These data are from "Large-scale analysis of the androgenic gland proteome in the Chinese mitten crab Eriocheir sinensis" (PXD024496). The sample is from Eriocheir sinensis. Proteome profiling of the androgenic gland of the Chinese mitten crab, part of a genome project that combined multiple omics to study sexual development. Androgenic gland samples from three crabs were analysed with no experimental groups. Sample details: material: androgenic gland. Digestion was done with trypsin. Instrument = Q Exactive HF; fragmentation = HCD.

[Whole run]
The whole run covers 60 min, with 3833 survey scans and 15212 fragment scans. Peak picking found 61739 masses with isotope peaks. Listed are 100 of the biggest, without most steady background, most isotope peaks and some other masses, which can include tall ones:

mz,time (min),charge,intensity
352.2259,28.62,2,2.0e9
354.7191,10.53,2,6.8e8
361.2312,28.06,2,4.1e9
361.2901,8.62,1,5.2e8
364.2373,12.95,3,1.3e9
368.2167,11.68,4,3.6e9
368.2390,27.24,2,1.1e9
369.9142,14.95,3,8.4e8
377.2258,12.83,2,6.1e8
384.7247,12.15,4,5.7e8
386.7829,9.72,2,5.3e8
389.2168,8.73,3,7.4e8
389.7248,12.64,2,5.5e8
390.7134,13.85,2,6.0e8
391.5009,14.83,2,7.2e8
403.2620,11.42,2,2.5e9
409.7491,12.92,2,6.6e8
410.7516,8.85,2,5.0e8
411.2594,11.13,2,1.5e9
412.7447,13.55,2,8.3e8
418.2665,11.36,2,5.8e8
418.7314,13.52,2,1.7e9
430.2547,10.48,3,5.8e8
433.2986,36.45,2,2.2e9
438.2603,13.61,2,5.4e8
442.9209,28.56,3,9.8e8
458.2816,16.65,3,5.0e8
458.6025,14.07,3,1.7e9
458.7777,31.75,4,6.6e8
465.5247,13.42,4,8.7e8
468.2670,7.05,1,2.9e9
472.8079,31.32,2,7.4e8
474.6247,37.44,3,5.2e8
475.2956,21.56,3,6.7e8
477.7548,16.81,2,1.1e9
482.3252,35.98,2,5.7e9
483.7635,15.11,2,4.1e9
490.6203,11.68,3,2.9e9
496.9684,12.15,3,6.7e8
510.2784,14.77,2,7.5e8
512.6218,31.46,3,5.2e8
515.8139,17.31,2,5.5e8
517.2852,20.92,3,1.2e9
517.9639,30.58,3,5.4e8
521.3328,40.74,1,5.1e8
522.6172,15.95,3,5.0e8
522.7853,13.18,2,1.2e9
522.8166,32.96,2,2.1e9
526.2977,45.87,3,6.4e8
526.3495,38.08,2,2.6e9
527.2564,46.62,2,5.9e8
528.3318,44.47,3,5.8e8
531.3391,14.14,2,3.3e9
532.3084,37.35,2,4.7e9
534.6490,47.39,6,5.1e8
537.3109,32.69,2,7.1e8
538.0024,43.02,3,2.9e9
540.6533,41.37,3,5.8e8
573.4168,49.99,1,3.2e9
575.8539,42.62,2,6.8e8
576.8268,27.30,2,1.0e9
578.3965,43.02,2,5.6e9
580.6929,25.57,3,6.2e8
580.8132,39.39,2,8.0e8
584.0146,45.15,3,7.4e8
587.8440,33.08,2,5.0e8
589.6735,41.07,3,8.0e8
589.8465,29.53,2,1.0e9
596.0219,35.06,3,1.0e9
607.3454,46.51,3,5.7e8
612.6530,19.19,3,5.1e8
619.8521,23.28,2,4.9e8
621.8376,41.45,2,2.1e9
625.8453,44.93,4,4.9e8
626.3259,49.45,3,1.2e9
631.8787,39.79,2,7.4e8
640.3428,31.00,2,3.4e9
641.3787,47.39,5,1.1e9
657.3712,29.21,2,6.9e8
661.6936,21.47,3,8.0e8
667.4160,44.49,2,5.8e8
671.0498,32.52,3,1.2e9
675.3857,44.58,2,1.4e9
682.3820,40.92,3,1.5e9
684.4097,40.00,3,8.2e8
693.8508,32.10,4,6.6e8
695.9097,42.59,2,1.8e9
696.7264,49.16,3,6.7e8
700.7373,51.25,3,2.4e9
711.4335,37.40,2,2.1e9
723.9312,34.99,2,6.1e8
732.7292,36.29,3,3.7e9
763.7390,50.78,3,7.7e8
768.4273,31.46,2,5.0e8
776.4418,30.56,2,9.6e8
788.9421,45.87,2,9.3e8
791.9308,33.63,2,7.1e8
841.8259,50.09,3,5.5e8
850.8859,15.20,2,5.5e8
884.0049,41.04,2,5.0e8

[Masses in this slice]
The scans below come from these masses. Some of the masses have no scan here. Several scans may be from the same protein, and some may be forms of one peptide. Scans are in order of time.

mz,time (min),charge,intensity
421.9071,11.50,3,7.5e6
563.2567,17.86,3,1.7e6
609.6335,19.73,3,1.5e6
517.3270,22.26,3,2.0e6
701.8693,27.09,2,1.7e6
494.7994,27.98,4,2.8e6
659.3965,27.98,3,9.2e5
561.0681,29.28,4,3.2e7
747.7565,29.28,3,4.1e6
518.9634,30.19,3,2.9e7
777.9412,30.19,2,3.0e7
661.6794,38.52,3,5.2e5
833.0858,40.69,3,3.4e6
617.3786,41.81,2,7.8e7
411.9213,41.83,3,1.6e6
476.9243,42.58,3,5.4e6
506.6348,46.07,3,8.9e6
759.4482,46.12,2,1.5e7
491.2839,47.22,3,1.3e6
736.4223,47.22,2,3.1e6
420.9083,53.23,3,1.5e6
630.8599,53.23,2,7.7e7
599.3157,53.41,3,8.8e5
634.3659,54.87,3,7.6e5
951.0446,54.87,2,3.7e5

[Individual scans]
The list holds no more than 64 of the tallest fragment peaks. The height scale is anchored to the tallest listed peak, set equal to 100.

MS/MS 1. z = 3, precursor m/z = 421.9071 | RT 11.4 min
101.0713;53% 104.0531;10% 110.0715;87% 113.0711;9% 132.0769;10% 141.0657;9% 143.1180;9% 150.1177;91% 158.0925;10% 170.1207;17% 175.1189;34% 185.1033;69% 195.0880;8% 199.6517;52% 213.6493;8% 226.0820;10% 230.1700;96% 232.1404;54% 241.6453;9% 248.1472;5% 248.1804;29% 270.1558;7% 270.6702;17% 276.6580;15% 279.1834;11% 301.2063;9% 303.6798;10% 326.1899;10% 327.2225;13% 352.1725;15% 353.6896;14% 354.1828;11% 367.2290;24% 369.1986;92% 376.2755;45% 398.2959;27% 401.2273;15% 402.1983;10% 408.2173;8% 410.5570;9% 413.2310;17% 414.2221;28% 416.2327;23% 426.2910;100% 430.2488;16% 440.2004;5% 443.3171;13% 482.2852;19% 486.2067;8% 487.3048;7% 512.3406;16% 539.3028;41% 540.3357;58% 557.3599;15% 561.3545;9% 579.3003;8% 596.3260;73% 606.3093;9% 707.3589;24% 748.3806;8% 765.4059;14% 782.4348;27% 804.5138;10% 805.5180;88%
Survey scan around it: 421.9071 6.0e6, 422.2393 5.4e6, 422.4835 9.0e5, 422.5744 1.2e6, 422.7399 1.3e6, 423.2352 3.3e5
Plausible peptides:
1. (tmt)-PVNQGGIHGR, almost certain, 99%
Source protein: glutamate dehydrogenase [NAD(P)(+)] (G3M5H4, Eriocheir sinensis)
Interpreted peaks:
mz,ion
426.2910,b2
230.1700,intact tag
369.1986,y3
110.0715,immonium H
596.3260,y6
185.1033,y3++
540.3357,b3
232.1404,y2
101.0713,immonium Q
539.3028,y5
175.1189,y1
782.4348,b6
398.2959,a2
707.3589,y7-NH3
416.2327,precursor-NH3+++
482.2852,y4
512.3406,a3
352.1725,y3-NH3
765.4059,b6-NH3
327.2225,b1
354.1828,y7-NH3++
158.0925,y1-NH3
241.6453,y4++
579.3003,y6-NH3
195.0880,internal HG
270.1558,y5++

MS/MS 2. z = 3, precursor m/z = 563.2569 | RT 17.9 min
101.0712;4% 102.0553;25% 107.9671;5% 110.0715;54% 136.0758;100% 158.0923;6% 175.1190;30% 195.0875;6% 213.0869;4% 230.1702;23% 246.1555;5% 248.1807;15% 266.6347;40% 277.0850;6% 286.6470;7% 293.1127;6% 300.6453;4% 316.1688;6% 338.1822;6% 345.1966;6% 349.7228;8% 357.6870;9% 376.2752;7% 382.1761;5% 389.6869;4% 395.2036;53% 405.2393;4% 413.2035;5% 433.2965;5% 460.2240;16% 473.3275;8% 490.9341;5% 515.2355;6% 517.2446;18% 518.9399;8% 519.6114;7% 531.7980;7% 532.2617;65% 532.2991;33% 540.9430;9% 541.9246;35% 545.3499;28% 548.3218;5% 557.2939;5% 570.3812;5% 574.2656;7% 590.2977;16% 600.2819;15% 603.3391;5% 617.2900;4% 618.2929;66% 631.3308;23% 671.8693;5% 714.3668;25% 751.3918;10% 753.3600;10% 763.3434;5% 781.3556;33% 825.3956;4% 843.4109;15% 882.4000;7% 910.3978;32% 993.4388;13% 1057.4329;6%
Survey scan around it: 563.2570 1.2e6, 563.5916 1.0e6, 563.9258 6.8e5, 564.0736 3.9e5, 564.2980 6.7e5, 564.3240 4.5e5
Plausible peptides:
1. (tmt)-DDGTYEM(ox)VHGYR, almost certain, 99%
Source protein: glutamate dehydrogenase [NAD(P)(+)] (G3M5H4, Eriocheir sinensis)
Interpreted peaks:
mz,ion
136.0758,immonium Y
618.2929,b4
532.2617,y4
110.0715,immonium H
395.2036,y3
266.6347,y4++
541.9246,precursor-CH4SO+++
781.3556,b5
910.3978,b6
175.1190,y1
102.0553,immonium E
714.3668,y6-CH4SO
230.1702,intact tag
631.3308,y5
517.2446,b3
460.2240,b2
590.2977,a4
600.2819,b4-H2O
843.4109,y7-CH4SO
993.4388,b7-CH4SO
753.3600,a5
357.6870,y6-CH4SO++
882.4000,a6
293.1127,internal YE
277.0850,internal EM(ox)
195.0875,internal HG
338.1822,y2
1057.4329,b7
345.1966,b1
515.2355,y4-NH3
158.0923,y1-NH3
316.1688,y5++
763.3434,b5-H2O
389.6869,y6++

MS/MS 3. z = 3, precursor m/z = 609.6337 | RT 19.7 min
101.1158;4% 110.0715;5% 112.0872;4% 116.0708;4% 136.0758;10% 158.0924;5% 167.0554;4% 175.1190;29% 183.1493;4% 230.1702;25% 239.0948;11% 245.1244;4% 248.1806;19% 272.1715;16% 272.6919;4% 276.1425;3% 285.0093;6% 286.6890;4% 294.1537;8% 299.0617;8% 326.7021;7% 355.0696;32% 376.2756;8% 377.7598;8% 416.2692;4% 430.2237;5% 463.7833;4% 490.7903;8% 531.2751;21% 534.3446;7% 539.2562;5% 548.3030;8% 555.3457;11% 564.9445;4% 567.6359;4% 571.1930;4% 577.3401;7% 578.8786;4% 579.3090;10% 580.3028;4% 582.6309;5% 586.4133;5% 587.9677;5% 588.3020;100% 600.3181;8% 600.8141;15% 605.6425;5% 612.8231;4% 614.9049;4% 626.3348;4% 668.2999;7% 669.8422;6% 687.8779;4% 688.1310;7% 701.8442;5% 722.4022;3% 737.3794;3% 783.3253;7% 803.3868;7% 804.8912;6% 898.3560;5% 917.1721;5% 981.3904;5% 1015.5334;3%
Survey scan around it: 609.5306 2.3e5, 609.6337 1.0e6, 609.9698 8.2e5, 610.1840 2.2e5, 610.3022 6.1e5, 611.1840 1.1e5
Plausible peptides:
1. (tmt)-SVRPLM(ox)DDENYSR, almost certain, 99%
Source protein: carnitine O-palmitoyltransferase (A0A385IUB7, Eriocheir sinensis)
Interpreted peaks:
mz,ion
588.3020,precursor-CH4SO+++
175.1190,y1
230.1702,intact tag
555.3457,b3-NH3
136.0758,immonium Y
668.2999,y5
783.3253,y6
326.7021,b4-NH3++
539.2562,y4
898.3560,y7
701.8442,b10++
981.3904,y8-CH4SO
158.0924,y1-NH3
286.6890,b3++
112.0872,immonium R-NH3
245.1244,y2-NH3
580.3028,b8++
416.2692,b2

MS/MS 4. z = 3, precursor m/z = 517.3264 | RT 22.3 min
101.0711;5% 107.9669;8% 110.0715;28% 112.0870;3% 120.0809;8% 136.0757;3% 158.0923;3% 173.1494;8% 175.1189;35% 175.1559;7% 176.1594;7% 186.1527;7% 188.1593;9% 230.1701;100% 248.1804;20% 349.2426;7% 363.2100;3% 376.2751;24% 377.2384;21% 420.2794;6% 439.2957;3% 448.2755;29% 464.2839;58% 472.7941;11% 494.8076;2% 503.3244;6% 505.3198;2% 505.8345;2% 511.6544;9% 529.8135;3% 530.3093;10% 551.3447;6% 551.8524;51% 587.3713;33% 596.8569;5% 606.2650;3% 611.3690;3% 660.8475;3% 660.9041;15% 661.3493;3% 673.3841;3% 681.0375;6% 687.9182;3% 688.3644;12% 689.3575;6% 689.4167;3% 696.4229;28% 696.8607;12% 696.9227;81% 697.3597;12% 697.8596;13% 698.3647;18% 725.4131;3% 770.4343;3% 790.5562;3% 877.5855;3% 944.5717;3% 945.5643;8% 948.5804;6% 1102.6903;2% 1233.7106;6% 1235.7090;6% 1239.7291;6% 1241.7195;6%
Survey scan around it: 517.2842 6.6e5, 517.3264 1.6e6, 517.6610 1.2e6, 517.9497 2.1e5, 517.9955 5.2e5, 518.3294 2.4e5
Plausible peptides:
1. (tmt)-FAPQSGK(tmt)K(tmt), almost certain, 99%
Source protein: Voltage-dependent anion-selective channel (D9IG67, Eriocheir sinensis)
Interpreted peaks:
mz,ion
230.1701,intact tag
551.8524,y6++
587.3713,y7++
448.2755,b2
376.2751,y1
377.2384,b1
511.6544,precursor-NH3+++
120.0809,immonium F
349.2426,a1
503.3244,y5++
420.2794,a2
101.0711,immonium Q
673.3841,b4
790.5562,y3
877.5855,y4
439.2957,y4++
494.8076,y5-NH3++
1102.6903,y6

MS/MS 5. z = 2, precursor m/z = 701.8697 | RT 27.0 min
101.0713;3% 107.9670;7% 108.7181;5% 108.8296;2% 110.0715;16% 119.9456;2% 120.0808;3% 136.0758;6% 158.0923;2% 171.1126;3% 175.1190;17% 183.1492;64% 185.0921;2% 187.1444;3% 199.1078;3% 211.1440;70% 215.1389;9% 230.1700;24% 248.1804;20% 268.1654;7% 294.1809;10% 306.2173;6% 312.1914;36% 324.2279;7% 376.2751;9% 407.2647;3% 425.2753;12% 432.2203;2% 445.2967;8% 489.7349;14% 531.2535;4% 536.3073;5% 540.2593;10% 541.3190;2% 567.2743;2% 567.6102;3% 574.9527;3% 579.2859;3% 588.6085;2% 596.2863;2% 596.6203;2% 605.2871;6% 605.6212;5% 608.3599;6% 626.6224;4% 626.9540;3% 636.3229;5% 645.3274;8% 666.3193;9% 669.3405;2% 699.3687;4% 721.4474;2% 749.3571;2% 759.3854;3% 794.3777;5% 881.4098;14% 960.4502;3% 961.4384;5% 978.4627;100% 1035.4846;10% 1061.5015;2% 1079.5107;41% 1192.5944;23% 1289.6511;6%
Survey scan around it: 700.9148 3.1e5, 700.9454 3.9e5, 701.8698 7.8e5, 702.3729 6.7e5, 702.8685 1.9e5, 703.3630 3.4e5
Plausible peptides:
1. IPITPSQSFQER, almost certain, 99%
Source protein: glutamate dehydrogenase [NAD(P)(+)] (G3M5H4, Eriocheir sinensis)
Interpreted peaks:
mz,ion
978.4627,y8
211.1440,b2
183.1492,a2
1079.5107,y9
312.1914,internal PIT
1192.5944,y10
175.1190,y1
489.7349,y8++
881.4098,y7
425.2753,b4
540.2593,y9++
294.1809,internal PIT-H2O
215.1389,internal IT
666.3193,y5
645.3274,y11++
324.2279,b3
306.2173,b3-H2O
1289.6511,y11
794.3777,y6
636.3229,y11-H2O++
961.4384,y8-NH3
531.2535,y9-H2O++
960.4502,y8-H2O
101.0713,immonium Q
407.2647,b4-H2O
579.2859,y4
187.1444,internal IT-CO
120.0808,immonium F
171.1126,internal TP-CO
199.1078,internal TP
185.0921,internal PS
158.0923,y1-NH3
432.2203,y3
1061.5015,y9-H2O

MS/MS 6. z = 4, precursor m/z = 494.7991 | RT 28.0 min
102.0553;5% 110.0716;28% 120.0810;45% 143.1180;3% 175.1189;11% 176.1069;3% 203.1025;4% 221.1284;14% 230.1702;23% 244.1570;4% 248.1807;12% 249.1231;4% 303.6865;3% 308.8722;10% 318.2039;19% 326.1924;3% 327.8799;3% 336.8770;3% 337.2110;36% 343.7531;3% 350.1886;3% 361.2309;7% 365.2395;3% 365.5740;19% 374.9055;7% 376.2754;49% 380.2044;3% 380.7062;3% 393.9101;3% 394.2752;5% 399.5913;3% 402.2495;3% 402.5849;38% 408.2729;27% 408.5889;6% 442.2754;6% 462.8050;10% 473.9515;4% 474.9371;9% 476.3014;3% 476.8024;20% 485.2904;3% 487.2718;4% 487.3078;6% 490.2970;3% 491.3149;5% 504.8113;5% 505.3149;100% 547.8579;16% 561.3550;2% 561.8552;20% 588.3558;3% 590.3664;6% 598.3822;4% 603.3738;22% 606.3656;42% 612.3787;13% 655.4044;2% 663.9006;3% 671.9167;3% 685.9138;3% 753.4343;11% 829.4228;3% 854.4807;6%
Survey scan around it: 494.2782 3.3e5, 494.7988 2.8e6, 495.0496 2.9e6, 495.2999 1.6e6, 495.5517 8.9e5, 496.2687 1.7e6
Plausible peptides:
1. (tmt)-VK(tmt)EHGLTFTEK(tmt), almost certain, 99%
Source protein: Voltage-dependent anion-selective channel (D9IG67, Eriocheir sinensis)
Interpreted peaks:
mz,ion
505.3149,y2
376.2754,y1
120.0810,immonium F
606.3656,y3
337.2110,b5+++
110.0716,immonium H
408.2729,b3++
230.1702,intact tag
603.3738,b7-H2O++
476.8024,b4++
561.8552,b6++
318.2039,b4+++
221.1284,internal TF-CO
612.3787,b7++
753.4343,y4
374.9055,b6+++
487.3078,y2-H2O
854.4807,y5
408.5889,b7+++
102.0553,immonium E
244.1570,y2-H2O++
249.1231,internal TF
588.3558,y3-H2O
343.7531,b2++
303.6865,y3++
685.9138,b8++
490.2970,precursor-H2O++++

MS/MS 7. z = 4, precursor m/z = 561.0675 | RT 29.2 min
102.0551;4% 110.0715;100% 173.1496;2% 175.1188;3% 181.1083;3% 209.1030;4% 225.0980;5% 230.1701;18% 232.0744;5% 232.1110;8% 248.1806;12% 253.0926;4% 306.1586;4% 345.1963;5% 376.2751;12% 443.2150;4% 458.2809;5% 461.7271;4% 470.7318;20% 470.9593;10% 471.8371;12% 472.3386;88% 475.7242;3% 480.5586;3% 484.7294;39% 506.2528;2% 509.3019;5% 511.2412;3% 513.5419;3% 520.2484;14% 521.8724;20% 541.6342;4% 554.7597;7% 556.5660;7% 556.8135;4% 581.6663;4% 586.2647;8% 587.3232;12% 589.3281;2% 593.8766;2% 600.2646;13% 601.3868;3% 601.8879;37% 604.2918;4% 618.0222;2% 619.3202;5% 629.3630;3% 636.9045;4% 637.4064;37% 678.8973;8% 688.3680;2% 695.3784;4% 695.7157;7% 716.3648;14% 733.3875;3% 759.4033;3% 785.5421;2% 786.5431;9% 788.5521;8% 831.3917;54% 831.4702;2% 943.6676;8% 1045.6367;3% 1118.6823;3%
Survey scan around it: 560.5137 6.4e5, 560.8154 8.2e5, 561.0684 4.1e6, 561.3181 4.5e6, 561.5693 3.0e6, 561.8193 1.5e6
Plausible peptides:
1. (tmt)-DLEEDHAC(cam)VPLK(tmt)K(tmt), almost certain, 99%
Source protein: Elongation factor 2 (EF2, I0CF14, Eriocheir sinensis)
Interpreted peaks:
mz,ion
110.0715,immonium H
472.3386,y4++
831.3917,b5
484.7294,b6++
637.4064,y7++
601.8879,y6++
521.8724,y5++
230.1701,intact tag
716.3648,b4
520.2484,b7++
600.2646,b8++
376.2751,y1
587.3232,b3
470.9593,y8+++
943.6676,y4
556.5660,precursor-H2O++++
232.0744,internal AC(cam)
225.0980,internal DH-CO
345.1963,b1
458.2809,b2
509.3019,y9+++
102.0551,immonium E
253.0926,internal DH
556.8135,precursor-NH3++++
209.1030,internal HA
475.7242,b6-H2O++
511.2412,b7-H2O++
181.1083,internal HA-CO
688.3680,a4

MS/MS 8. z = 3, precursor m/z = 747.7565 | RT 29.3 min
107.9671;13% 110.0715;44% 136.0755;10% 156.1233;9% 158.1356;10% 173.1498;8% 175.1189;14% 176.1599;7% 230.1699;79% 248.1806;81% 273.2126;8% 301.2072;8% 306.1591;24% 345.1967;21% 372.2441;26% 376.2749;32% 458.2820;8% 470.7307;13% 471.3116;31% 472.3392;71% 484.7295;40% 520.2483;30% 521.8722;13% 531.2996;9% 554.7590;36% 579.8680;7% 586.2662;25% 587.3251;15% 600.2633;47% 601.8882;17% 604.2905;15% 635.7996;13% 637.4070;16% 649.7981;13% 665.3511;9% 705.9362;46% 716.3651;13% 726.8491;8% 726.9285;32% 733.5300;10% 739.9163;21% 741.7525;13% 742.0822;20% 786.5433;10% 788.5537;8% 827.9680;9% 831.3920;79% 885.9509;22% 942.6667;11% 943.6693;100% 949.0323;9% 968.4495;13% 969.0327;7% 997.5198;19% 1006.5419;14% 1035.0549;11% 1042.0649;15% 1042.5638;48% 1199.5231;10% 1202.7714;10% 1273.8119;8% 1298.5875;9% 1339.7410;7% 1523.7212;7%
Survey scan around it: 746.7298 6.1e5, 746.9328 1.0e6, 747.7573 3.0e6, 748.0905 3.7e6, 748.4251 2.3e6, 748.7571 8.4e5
Same neutral mass as scan 7, at another charge and at about the same time. Recurring here: scan 7's b7++, b8++, y1, y4, y4++, y5++, y6++ and y7++.
Plausible peptides:
1. (tmt)-DLEEDHAC(cam)VPLK(tmt)K(tmt), almost certain, 99%
Source protein: Elongation factor 2 (EF2, I0CF14, Eriocheir sinensis)
Interpreted peaks:
mz,ion
943.6693,y4
230.1699,intact tag
831.3920,b5
472.3392,y4++
600.2633,b8++
705.9362,y8++
110.0715,immonium H
484.7295,b6++
376.2749,y1
520.2483,b7++
345.1967,b1
742.0822,precursor-NH3+++
601.8882,y6++
637.4070,y7++
587.3251,b3
649.7981,b9++
521.8722,y5++
968.4495,b6
741.7525,precursor-H2O+++
716.3651,b4
733.5300,y2
1202.7714,y6
1199.5231,b8
827.9680,y10++
949.0323,y12++
1298.5875,b9
1273.8119,y7
458.2820,b2

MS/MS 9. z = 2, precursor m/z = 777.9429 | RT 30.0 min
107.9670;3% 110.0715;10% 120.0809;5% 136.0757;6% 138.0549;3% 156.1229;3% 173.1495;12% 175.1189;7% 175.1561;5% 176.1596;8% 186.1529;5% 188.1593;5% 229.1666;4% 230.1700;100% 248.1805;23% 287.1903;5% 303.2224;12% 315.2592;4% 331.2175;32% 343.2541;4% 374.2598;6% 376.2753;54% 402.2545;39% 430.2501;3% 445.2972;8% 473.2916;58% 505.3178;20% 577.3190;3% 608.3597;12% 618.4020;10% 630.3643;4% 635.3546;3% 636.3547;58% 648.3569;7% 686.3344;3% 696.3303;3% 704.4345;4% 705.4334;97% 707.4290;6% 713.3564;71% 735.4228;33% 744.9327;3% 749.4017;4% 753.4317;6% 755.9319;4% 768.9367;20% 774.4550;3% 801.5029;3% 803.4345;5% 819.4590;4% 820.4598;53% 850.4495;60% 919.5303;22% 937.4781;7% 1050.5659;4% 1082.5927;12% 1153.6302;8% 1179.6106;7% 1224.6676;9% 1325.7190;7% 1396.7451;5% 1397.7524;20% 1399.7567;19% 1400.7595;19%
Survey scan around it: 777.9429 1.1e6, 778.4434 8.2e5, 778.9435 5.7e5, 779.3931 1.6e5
Plausible peptides:
1. (tmt)-TAAYVN(deam)SIEK(tmt), almost certain, 99%
Source protein: glutamate dehydrogenase [NAD(P)(+)] (G3M5H4, Eriocheir sinensis)
Interpreted peaks:
mz,ion
230.1700,intact tag
705.4334,y4
850.4495,b6
473.2916,b3
636.3547,b4
376.2753,y1
820.4598,y5
402.2545,b2
735.4228,b5
331.2175,b1
919.5303,y6
768.9367,precursor-H2O++
505.3178,y2
1082.5927,y7
608.3597,a4
303.2224,a1
618.4020,y3
1224.6676,y9
445.2972,a3
1153.6302,y8
937.4781,b7
1179.6106,b9
374.2598,a2
707.4290,a5
136.0757,immonium Y
803.4345,y5-NH3
1050.5659,b8
577.3190,y8++

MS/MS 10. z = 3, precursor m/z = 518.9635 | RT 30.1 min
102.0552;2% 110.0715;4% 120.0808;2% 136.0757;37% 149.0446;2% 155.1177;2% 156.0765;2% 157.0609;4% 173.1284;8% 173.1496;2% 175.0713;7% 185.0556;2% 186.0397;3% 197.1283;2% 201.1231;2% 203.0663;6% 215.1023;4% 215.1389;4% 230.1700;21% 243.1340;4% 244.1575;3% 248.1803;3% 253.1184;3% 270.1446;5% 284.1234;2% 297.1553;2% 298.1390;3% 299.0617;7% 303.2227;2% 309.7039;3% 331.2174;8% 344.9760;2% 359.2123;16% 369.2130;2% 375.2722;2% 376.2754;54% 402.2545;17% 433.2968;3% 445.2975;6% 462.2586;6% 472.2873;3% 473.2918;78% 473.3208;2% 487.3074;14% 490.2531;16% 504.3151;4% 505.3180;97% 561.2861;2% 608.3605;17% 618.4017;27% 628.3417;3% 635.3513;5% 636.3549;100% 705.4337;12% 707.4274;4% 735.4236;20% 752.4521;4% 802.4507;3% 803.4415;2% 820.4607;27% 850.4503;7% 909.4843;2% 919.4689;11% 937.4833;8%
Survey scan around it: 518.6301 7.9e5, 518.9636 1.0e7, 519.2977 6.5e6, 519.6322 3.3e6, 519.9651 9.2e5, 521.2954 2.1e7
Same neutral mass as scan 9, in a different charge state and at about the same time. The peaks in common include scan 9's b5, b6, b7, y1, y2, y3, y4 and y5.
Plausible peptides:
1. (tmt)-TAAYVN(deam)SIEK(tmt), almost certain, 99%
Source protein: glutamate dehydrogenase [NAD(P)(+)] (G3M5H4, Eriocheir sinensis)
Interpreted peaks:
mz,ion
636.3549,b4
505.3180,y2
473.2918,b3
376.2754,y1
136.0757,immonium Y
820.4607,y5
618.4017,y3
230.1700,intact tag
735.4236,b5
608.3605,a4
402.2545,b2
487.3074,y2-H2O
705.4337,y4
919.4689,b7-H2O
173.1284,internal SI-CO
937.4833,b7
331.2174,b1
850.4503,b6
175.0713,internal N(deam)S-CO
203.0663,internal N(deam)S
445.2975,a3
215.1023,internal VN(deam)
215.1389,internal IE-CO
707.4274,a5
243.1340,internal IE
309.7039,y3++
244.1575,y2-H2O++
802.4507,y5-H2O
803.4415,y5-NH3
201.1231,internal SI
909.4843,a7
102.0552,immonium E
303.2227,a1
185.0556,internal N(deam)S-H2O

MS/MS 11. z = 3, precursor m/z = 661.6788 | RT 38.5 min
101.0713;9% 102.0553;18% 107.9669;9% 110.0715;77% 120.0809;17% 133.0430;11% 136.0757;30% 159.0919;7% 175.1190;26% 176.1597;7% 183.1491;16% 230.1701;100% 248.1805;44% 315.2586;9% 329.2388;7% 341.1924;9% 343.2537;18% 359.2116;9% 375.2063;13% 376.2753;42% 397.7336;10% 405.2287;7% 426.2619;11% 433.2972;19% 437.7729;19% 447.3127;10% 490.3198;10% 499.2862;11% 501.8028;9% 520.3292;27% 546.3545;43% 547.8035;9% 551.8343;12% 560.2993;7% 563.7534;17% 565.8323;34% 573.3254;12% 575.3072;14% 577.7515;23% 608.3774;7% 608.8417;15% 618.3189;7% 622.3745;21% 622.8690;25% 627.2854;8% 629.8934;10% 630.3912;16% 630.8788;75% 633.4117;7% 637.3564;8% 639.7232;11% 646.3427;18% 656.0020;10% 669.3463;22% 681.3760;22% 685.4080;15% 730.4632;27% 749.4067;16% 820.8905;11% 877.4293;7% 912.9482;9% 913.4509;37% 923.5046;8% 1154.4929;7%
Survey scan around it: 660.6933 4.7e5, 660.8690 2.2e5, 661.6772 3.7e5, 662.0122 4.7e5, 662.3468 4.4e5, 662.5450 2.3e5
Plausible peptides:
1. (tmt)-LGMDNENEVPISGK(tmt) with a sodium ion in place of a proton (+21.982 Da); the site is not settled, highly likely, 90%
Source protein: 5'-3' exoribonuclease 2 homolog (Xrn2, A0A2I6QAZ6, Eriocheir sinensis)
Interpreted peaks:
mz,ion
230.1701,intact tag
376.2753,y1
730.4632,y5
520.3292,y3
669.3463,y10++
433.2972,y2
646.3427,b4
102.0553,immonium E
343.2537,b1
820.8905,y13++
656.0020,precursor-NH3+++
315.2586,a1
547.8035,y8++
1154.4929,b8
633.4117,y4

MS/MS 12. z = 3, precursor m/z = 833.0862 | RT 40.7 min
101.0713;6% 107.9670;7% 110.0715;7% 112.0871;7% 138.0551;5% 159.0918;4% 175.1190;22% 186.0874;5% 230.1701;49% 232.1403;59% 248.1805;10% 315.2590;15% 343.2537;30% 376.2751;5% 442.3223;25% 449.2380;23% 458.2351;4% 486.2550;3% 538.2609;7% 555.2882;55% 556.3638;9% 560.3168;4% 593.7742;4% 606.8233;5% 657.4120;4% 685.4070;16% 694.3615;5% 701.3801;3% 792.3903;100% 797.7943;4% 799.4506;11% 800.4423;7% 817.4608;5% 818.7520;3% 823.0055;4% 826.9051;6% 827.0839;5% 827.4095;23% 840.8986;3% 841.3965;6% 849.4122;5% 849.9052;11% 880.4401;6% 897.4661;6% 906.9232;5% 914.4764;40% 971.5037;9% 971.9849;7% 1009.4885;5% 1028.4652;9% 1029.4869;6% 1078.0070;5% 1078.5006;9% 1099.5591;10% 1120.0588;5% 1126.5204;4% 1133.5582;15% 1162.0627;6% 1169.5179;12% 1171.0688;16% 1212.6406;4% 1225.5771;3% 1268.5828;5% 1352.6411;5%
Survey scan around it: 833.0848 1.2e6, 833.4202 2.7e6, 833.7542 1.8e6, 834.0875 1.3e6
Plausible peptides:
1. (tmt)-LVNENN(deam)GQLVC(cam)EWRPPEGR, almost certain, 99%
Source protein: DNA damage-binding protein 1 (DDB1, A0A1L5YR24, Eriocheir sinensis)
Interpreted peaks:
mz,ion
792.3903,y13++
232.1403,y2
555.2882,y5
230.1701,intact tag
914.4764,b6
343.2537,b1
442.3223,b2
449.2380,y7++
827.4095,precursor-NH3+++
175.1190,y1
685.4070,b4
315.2590,a1
1133.5582,b17++
1169.5179,y9-NH3
799.4506,b5
849.9052,y14++
1099.5591,b8
556.3638,b3
1078.5006,y18++ iso1
1028.4652,y17++
971.5037,b7
971.9849,b14++
538.2609,y5-NH3
112.0871,immonium R-NH3
880.4401,y7-NH3
841.3965,y14-NH3++
101.0713,immonium Q
897.4661,y7
1162.0627,b18++
906.9232,y15++
186.0874,internal GQ
1078.0070,y18++
1268.5828,y10-NH3
694.3615,y6-NH3
1009.4885,y8-NH3
827.0839,precursor-H2O+++
458.2351,y4
657.4120,a4
159.0918,immonium W
593.7742,y9++
1212.6406,b9
840.8986,y14-H2O++

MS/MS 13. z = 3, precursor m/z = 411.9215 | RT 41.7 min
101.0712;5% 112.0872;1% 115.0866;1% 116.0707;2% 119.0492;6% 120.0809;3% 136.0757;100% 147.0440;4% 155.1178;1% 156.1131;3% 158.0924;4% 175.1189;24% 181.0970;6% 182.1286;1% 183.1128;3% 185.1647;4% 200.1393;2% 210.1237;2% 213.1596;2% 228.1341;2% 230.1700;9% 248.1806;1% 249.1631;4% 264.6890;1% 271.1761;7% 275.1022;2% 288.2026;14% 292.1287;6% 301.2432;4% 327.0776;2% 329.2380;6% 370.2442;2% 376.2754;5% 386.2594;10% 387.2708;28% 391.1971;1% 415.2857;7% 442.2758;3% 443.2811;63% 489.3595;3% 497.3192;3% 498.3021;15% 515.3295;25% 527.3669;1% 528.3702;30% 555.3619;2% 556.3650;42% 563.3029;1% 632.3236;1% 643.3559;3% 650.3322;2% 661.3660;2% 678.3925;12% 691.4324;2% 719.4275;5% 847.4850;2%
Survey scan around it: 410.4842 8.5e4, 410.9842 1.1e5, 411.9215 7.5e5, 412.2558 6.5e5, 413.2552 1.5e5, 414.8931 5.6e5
Plausible peptides:
1. (tmt)-VGGIYQVIR, almost certain, 99%
Source protein: Glycogen [starch] synthase (A0A6S4HKC6, Eriocheir sinensis)
Interpreted peaks:
mz,ion
136.0757,immonium Y
443.2811,b3
556.3650,b4
528.3702,a4
387.2708,y3
515.3295,y4
175.1189,y1
498.3021,y4-NH3
288.2026,y2
678.3925,y5
386.2594,b2
230.1700,intact tag
415.2857,a3
271.1761,y2-NH3
292.1287,internal YQ
329.2380,b1
101.0712,immonium Q
719.4275,b5
185.1647,internal VI-CO
158.0924,y1-NH3
301.2432,a1
497.3192,y4-H2O
200.1393,internal QV-CO
661.3660,y5-NH3
213.1596,internal VI
228.1341,internal QV
691.4324,a5
847.4850,b6
370.2442,y3-NH3
391.1971,internal YQV
112.0872,immonium R-NH3

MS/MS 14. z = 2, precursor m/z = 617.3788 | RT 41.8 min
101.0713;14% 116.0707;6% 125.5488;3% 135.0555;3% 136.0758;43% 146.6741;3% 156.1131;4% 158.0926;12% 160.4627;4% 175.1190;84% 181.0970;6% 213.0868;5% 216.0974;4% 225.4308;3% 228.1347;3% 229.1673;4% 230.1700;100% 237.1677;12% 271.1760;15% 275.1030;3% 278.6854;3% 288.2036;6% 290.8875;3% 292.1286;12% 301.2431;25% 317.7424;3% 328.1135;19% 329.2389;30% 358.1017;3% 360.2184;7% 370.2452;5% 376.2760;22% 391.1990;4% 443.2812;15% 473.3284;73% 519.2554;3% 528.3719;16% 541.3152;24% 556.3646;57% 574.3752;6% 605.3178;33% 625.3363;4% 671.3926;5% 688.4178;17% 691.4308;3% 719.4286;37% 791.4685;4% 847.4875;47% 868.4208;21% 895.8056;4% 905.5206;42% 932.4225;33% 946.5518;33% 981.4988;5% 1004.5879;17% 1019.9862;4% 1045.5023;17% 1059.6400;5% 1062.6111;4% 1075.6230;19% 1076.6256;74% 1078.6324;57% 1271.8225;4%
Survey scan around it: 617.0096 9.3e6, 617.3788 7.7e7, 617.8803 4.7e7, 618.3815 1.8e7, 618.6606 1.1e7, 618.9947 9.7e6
Same neutral mass as scan 13, in a different charge state and at about the same time. Recurring here: that scan's b1, b3, b4, b5, b6, y1 and y2.
Plausible peptides:
1. (tmt)-VGGIYQVIR, almost certain, 99%
Source protein: Glycogen [starch] synthase (A0A6S4HKC6, Eriocheir sinensis)
Interpreted peaks:
mz,ion
230.1700,intact tag
175.1190,y1
556.3646,b4
847.4875,b6
136.0758,immonium Y
905.5206,y8
719.4286,b5
946.5518,b7
329.2389,b1
301.2431,a1
528.3719,a4
271.1760,y2-NH3
443.2812,b3
101.0713,immonium Q
158.0926,y1-NH3
288.2036,y2
1059.6400,b8
370.2452,y3-NH3
391.1990,internal YQV
691.4308,a5
228.1347,internal GGI

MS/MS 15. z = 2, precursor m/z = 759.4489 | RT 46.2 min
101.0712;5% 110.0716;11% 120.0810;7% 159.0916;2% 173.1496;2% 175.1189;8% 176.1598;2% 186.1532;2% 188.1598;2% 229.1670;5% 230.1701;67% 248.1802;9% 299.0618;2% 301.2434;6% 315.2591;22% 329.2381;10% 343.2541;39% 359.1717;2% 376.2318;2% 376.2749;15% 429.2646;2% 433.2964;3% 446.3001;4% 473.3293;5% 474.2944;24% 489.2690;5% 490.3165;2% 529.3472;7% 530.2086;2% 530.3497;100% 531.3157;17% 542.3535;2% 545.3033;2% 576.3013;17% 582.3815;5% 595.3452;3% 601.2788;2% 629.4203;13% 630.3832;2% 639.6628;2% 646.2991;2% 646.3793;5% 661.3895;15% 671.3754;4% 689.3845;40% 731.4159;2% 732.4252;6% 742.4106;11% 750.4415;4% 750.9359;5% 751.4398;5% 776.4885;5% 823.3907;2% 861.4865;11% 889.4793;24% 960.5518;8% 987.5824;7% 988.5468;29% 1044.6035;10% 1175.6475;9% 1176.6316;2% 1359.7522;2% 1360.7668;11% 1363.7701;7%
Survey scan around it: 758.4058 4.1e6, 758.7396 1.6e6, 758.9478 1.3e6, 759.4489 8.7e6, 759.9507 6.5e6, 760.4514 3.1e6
Plausible peptides:
1. (tmt)-IMGPNFVPGK(tmt), almost certain, 99%
Source protein: Elongation factor 2 (EF2, I0CF14, Eriocheir sinensis)
Interpreted peaks:
mz,ion
530.3497,y3
230.1701,intact tag
343.2541,b1
988.5468,b7
889.4793,b6
474.2944,b2
315.2591,a1
531.3157,b3
376.2749,y1
629.4203,y4
742.4106,b5
861.4865,a6
1044.6035,y8
1175.6475,y9
960.5518,a7
120.0810,immonium F
987.5824,y7
751.4398,precursor-NH3++ iso1
750.9359,precursor-NH3++
776.4885,y5
446.3001,a2
750.4415,precursor-H2O++
433.2964,y2
359.1717,internal PNF

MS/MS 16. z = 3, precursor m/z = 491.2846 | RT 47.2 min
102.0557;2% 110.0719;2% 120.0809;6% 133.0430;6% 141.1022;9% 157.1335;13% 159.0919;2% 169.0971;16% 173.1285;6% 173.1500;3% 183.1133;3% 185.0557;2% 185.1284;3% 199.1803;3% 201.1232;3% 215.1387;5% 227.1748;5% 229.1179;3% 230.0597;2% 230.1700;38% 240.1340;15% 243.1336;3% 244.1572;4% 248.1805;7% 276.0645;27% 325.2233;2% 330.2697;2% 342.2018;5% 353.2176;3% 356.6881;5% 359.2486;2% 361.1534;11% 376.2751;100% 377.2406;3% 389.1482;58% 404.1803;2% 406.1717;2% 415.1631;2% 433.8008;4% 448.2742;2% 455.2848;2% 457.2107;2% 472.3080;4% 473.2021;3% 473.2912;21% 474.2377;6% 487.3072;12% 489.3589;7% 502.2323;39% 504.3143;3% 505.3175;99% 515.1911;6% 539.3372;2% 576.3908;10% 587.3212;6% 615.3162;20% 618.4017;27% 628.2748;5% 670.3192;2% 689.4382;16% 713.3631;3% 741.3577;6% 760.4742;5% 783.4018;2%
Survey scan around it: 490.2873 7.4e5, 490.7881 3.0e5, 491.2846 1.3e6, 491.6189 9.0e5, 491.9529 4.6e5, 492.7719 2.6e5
Plausible peptides:
1. C(cam)DILIPAAIEK(tmt), almost certain, 99%
Source protein: glutamate dehydrogenase [NAD(P)(+)] (G3M5H4, Eriocheir sinensis)
Interpreted peaks:
mz,ion
376.2751,y1
505.3175,y2
389.1482,b3
502.2323,b4
230.1700,intact tag
276.0645,b2
618.4017,y3
615.3162,b5
169.0971,internal PA
689.4382,y4
240.1340,internal PAA
157.1335,internal AI-CO
487.3072,y2-H2O
361.1534,a3
141.1022,internal PA-CO
474.2377,a4
133.0430,a1
587.3212,a5
215.1387,internal IE-CO
342.2018,internal DIL
760.4742,y5
227.1748,internal IL
244.1572,y2-H2O++
185.1284,internal AI
199.1803,internal IL-CO
229.1179,internal DI
243.1336,internal IE
201.1232,internal DI-CO
353.2176,internal IPAA
102.0557,immonium E
783.4018,b7
359.2486,y1-NH3
455.2848,internal DILI

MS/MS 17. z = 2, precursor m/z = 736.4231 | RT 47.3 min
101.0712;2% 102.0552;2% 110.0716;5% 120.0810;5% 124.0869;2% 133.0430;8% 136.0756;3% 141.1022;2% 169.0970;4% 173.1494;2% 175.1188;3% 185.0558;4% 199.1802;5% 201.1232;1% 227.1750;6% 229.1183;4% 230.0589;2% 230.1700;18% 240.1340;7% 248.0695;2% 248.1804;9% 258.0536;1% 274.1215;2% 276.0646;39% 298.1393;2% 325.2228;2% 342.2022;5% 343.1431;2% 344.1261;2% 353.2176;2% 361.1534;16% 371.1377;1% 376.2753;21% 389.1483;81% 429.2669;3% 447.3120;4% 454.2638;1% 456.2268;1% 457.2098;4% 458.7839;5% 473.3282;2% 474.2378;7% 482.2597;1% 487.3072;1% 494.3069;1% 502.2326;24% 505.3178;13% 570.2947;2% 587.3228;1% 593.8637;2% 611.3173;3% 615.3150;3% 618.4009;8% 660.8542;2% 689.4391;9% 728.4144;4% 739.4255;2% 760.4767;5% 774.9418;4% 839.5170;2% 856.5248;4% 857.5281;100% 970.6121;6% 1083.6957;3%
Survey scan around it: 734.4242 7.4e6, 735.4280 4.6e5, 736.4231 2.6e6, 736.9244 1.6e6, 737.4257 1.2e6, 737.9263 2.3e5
The same neutral mass as scan 16, in a different charge state and at about the same time. The peaks in common include scan 16's b3, b4, b5, y1, y2, y3, y4 and y5.
Plausible peptides:
1. C(cam)DILIPAAIEK(tmt), almost certain, 99%
Source protein: glutamate dehydrogenase [NAD(P)(+)] (G3M5H4, Eriocheir sinensis)
Interpreted peaks:
mz,ion
857.5281,y6
389.1483,b3
276.0646,b2
502.2326,b4
376.2753,y1
230.1700,intact tag
361.1534,a3
505.3178,y2
689.4391,y4
133.0430,a1
618.4009,y3
474.2378,a4
240.1340,internal PAA
970.6121,y7
227.1750,internal IL
199.1802,internal IL-CO
342.2022,internal DIL
760.4767,y5
169.0970,internal PA
229.1183,internal DI
1083.6957,y8
429.2669,y6++
615.3150,b5
141.1022,internal PA-CO
102.0552,immonium E
839.5170,y6-H2O
353.2176,internal IPAA
248.0695,a2
487.3072,y2-H2O
258.0536,b2-H2O
482.2597,internal PAAIE
371.1377,b3-H2O
587.3228,a5
201.1232,internal DI-CO

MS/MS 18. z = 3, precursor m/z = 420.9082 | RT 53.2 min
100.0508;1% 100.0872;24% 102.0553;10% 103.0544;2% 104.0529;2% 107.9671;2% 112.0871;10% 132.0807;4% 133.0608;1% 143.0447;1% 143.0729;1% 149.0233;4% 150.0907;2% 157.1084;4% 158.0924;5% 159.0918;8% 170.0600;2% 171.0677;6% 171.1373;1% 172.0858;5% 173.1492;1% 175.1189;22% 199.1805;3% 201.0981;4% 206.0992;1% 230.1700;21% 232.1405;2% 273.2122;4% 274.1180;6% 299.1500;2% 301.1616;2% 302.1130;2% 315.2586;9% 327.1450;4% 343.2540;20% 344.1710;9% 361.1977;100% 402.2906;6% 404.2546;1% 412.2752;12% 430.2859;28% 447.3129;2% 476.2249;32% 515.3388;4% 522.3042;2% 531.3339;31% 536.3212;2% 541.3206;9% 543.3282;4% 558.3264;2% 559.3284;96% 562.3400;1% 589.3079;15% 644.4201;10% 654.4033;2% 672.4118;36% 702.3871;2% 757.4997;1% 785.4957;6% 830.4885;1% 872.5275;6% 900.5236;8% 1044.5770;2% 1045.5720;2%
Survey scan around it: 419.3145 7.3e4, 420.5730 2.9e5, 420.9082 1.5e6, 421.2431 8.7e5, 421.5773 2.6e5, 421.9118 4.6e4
Plausible peptides:
1. (tmt)-LSELLDWR, almost certain, 99%
Source protein: Glycogen [starch] synthase (A0A6S4HKC6, Eriocheir sinensis)
Interpreted peaks:
mz,ion
361.1977,y2
559.3284,b3
672.4118,b4
476.2249,y3
531.3339,a3
430.2859,b2
175.1189,y1
230.1700,intact tag
343.2540,b1
589.3079,y4
412.2752,b2-H2O
112.0871,immonium R-NH3
644.4201,a4
102.0553,immonium E
315.2586,a1
344.1710,y2-NH3
541.3206,b3-H2O
159.0918,immonium W
900.5236,b6
402.2906,a2
785.4957,b5
274.1180,internal DW-CO
872.5275,a6
158.0924,y1-NH3
157.1084,y1-H2O
302.1130,internal DW
702.3871,y5
654.4033,b4-H2O
757.4997,a5

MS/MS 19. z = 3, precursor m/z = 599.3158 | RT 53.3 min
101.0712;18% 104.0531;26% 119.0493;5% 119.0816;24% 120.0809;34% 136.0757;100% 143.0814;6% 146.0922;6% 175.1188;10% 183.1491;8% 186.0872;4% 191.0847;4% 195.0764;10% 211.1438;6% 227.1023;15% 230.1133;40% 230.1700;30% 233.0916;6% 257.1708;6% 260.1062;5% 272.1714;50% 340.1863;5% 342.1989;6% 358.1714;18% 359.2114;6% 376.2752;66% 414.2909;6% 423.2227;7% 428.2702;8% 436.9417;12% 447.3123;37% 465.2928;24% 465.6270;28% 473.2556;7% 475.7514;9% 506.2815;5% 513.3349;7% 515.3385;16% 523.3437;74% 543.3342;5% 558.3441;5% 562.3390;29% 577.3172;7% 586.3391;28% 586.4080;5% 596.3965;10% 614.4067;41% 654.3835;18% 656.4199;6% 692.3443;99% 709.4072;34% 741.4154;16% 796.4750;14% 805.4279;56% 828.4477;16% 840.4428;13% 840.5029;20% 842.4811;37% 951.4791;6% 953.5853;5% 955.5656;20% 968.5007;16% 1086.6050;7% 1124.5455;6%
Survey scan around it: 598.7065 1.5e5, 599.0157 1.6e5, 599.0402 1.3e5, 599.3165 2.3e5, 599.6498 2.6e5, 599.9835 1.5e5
Plausible peptides:
1. (tmt)-EFADIYSSMFK(tmt), almost certain, 99%
Source protein: Elongation factor 2 (EF2, I0CF14, Eriocheir sinensis)
Interpreted peaks:
mz,ion
136.0757,immonium Y
692.3443,b4
523.3437,y2
376.2752,y1
805.4279,b5
120.0809,immonium F
230.1700,intact tag
104.0531,immonium M
654.3835,y3
828.4477,y5
741.4154,y4
577.3172,b3
1124.5455,b8-H2O
359.2114,b1
506.2815,b2

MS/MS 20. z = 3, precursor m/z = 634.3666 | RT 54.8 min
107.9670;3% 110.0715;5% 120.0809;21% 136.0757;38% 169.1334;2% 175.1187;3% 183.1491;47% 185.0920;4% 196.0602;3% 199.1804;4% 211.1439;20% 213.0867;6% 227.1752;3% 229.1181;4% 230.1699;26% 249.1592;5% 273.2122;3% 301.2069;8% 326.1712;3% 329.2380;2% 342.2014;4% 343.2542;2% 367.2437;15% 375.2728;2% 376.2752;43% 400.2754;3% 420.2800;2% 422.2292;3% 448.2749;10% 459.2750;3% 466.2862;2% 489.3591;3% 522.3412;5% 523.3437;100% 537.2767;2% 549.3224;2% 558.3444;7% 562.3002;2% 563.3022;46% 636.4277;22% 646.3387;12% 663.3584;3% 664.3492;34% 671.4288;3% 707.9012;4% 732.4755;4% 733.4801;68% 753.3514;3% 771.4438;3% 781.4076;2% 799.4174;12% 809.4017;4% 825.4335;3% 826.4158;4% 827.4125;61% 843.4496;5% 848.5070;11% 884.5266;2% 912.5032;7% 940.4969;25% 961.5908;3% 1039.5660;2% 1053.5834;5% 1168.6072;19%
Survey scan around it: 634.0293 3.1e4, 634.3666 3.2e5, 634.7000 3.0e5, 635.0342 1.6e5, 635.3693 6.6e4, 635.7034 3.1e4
Plausible peptides:
1. (tmt)-AFN(deam)TYILDPIFK(tmt), almost certain, 99%
Source protein: Elongation factor 2 (EF2, I0CF14, Eriocheir sinensis)
Interpreted peaks:
mz,ion
523.3437,y2
733.4801,y4
827.4125,b5
183.1491,internal PI-CO
563.3022,b3
376.2752,y1
136.0757,immonium Y
664.3492,b4
230.1699,intact tag
940.4969,b6
636.4277,y3
120.0809,immonium F
211.1439,internal PI
1168.6072,b8
367.2437,y4++
646.3387,b4-H2O
799.4174,a5
848.5070,y5
448.2749,b2
301.2069,b1
912.5032,a6
213.0867,internal DP
1053.5834,b7
342.2014,internal ILD
185.0920,internal DP-CO
809.4017,b5-H2O
199.1804,internal IL-CO
229.1181,internal LD
961.5908,y6
326.1712,internal LDP
273.2122,a1
227.1752,internal IL
420.2800,a2

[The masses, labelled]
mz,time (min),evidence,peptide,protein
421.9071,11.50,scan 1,(tmt)-PVNQGGIHGR,glutamate dehydrogenase [NAD(P)(+)] (G3M5H4)
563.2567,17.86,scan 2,(tmt)-DDGTYEM(ox)VHGYR,glutamate dehydrogenase [NAD(P)(+)] (G3M5H4)
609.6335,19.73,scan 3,(tmt)-SVRPLM(ox)DDENYSR,carnitine O-palmitoyltransferase (A0A385IUB7)
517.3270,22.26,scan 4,(tmt)-FAPQSGK(tmt)K(tmt),Voltage-dependent anion-selective channel (D9IG67)
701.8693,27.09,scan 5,IPITPSQSFQER,glutamate dehydrogenase [NAD(P)(+)] (G3M5H4)
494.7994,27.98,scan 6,(tmt)-VK(tmt)EHGLTFTEK(tmt),Voltage-dependent anion-selective channel (D9IG67)
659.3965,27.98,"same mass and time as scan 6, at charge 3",(tmt)-VK(tmt)EHGLTFTEK(tmt),Voltage-dependent anion-selective channel (D9IG67)
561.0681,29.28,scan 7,(tmt)-DLEEDHAC(cam)VPLK(tmt)K(tmt),EF2
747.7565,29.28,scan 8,(tmt)-DLEEDHAC(cam)VPLK(tmt)K(tmt),EF2
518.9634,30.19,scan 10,(tmt)-TAAYVN(deam)SIEK(tmt),glutamate dehydrogenase [NAD(P)(+)] (G3M5H4)
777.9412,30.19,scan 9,(tmt)-TAAYVN(deam)SIEK(tmt),glutamate dehydrogenase [NAD(P)(+)] (G3M5H4)
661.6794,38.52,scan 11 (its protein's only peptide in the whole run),(tmt)-LGMDNENEVPISGK(tmt) with a sodium ion in place of a proton (+21.982 Da); the site is not settled,Xrn2 (rests on one peptide)
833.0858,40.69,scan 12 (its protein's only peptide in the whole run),(tmt)-LVNENN(deam)GQLVC(cam)EWRPPEGR,DDB1 (rests on one peptide)
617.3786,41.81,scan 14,(tmt)-VGGIYQVIR,Glycogen [starch] synthase (A0A6S4HKC6)
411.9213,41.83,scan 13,(tmt)-VGGIYQVIR,Glycogen [starch] synthase (A0A6S4HKC6)
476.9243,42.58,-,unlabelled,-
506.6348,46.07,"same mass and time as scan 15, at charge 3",(tmt)-IMGPNFVPGK(tmt),EF2
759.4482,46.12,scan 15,(tmt)-IMGPNFVPGK(tmt),EF2
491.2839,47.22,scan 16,C(cam)DILIPAAIEK(tmt),glutamate dehydrogenase [NAD(P)(+)] (G3M5H4)
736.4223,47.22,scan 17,C(cam)DILIPAAIEK(tmt),glutamate dehydrogenase [NAD(P)(+)] (G3M5H4)
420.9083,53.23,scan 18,(tmt)-LSELLDWR,Glycogen [starch] synthase (A0A6S4HKC6)
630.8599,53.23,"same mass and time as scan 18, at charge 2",(tmt)-LSELLDWR,Glycogen [starch] synthase (A0A6S4HKC6)
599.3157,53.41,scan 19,(tmt)-EFADIYSSMFK(tmt),EF2
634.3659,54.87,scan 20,(tmt)-AFN(deam)TYILDPIFK(tmt),EF2
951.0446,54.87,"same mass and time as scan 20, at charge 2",(tmt)-AFN(deam)TYILDPIFK(tmt),EF2

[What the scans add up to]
- Scans 1, 2, 5, 9, 10, 16 and 17: 5 peptides of glutamate dehydrogenase [NAD(P)(+)] (G3M5H4, Eriocheir sinensis). These scans cover residues 130-141, 264-273, 382-392, 491-502 and 542-551 of its 564 residues.
- Scans 4 and 6: 2 peptides of Voltage-dependent anion-selective channel (D9IG67, Eriocheir sinensis). These scans cover residues 63-73 and 102-109 of its 282 residues.
- Scans 7, 8, 15, 19 and 20: 4 peptides of Elongation factor 2 (EF2, I0CF14, Eriocheir sinensis). These scans cover residues 230-240, 274-285, 415-424 and 546-558 of its 846 residues.
- Scans 13, 14 and 18: 2 peptides of Glycogen [starch] synthase (A0A6S4HKC6, Eriocheir sinensis). These scans cover residues 44-52 and 601-608 of its 697 residues.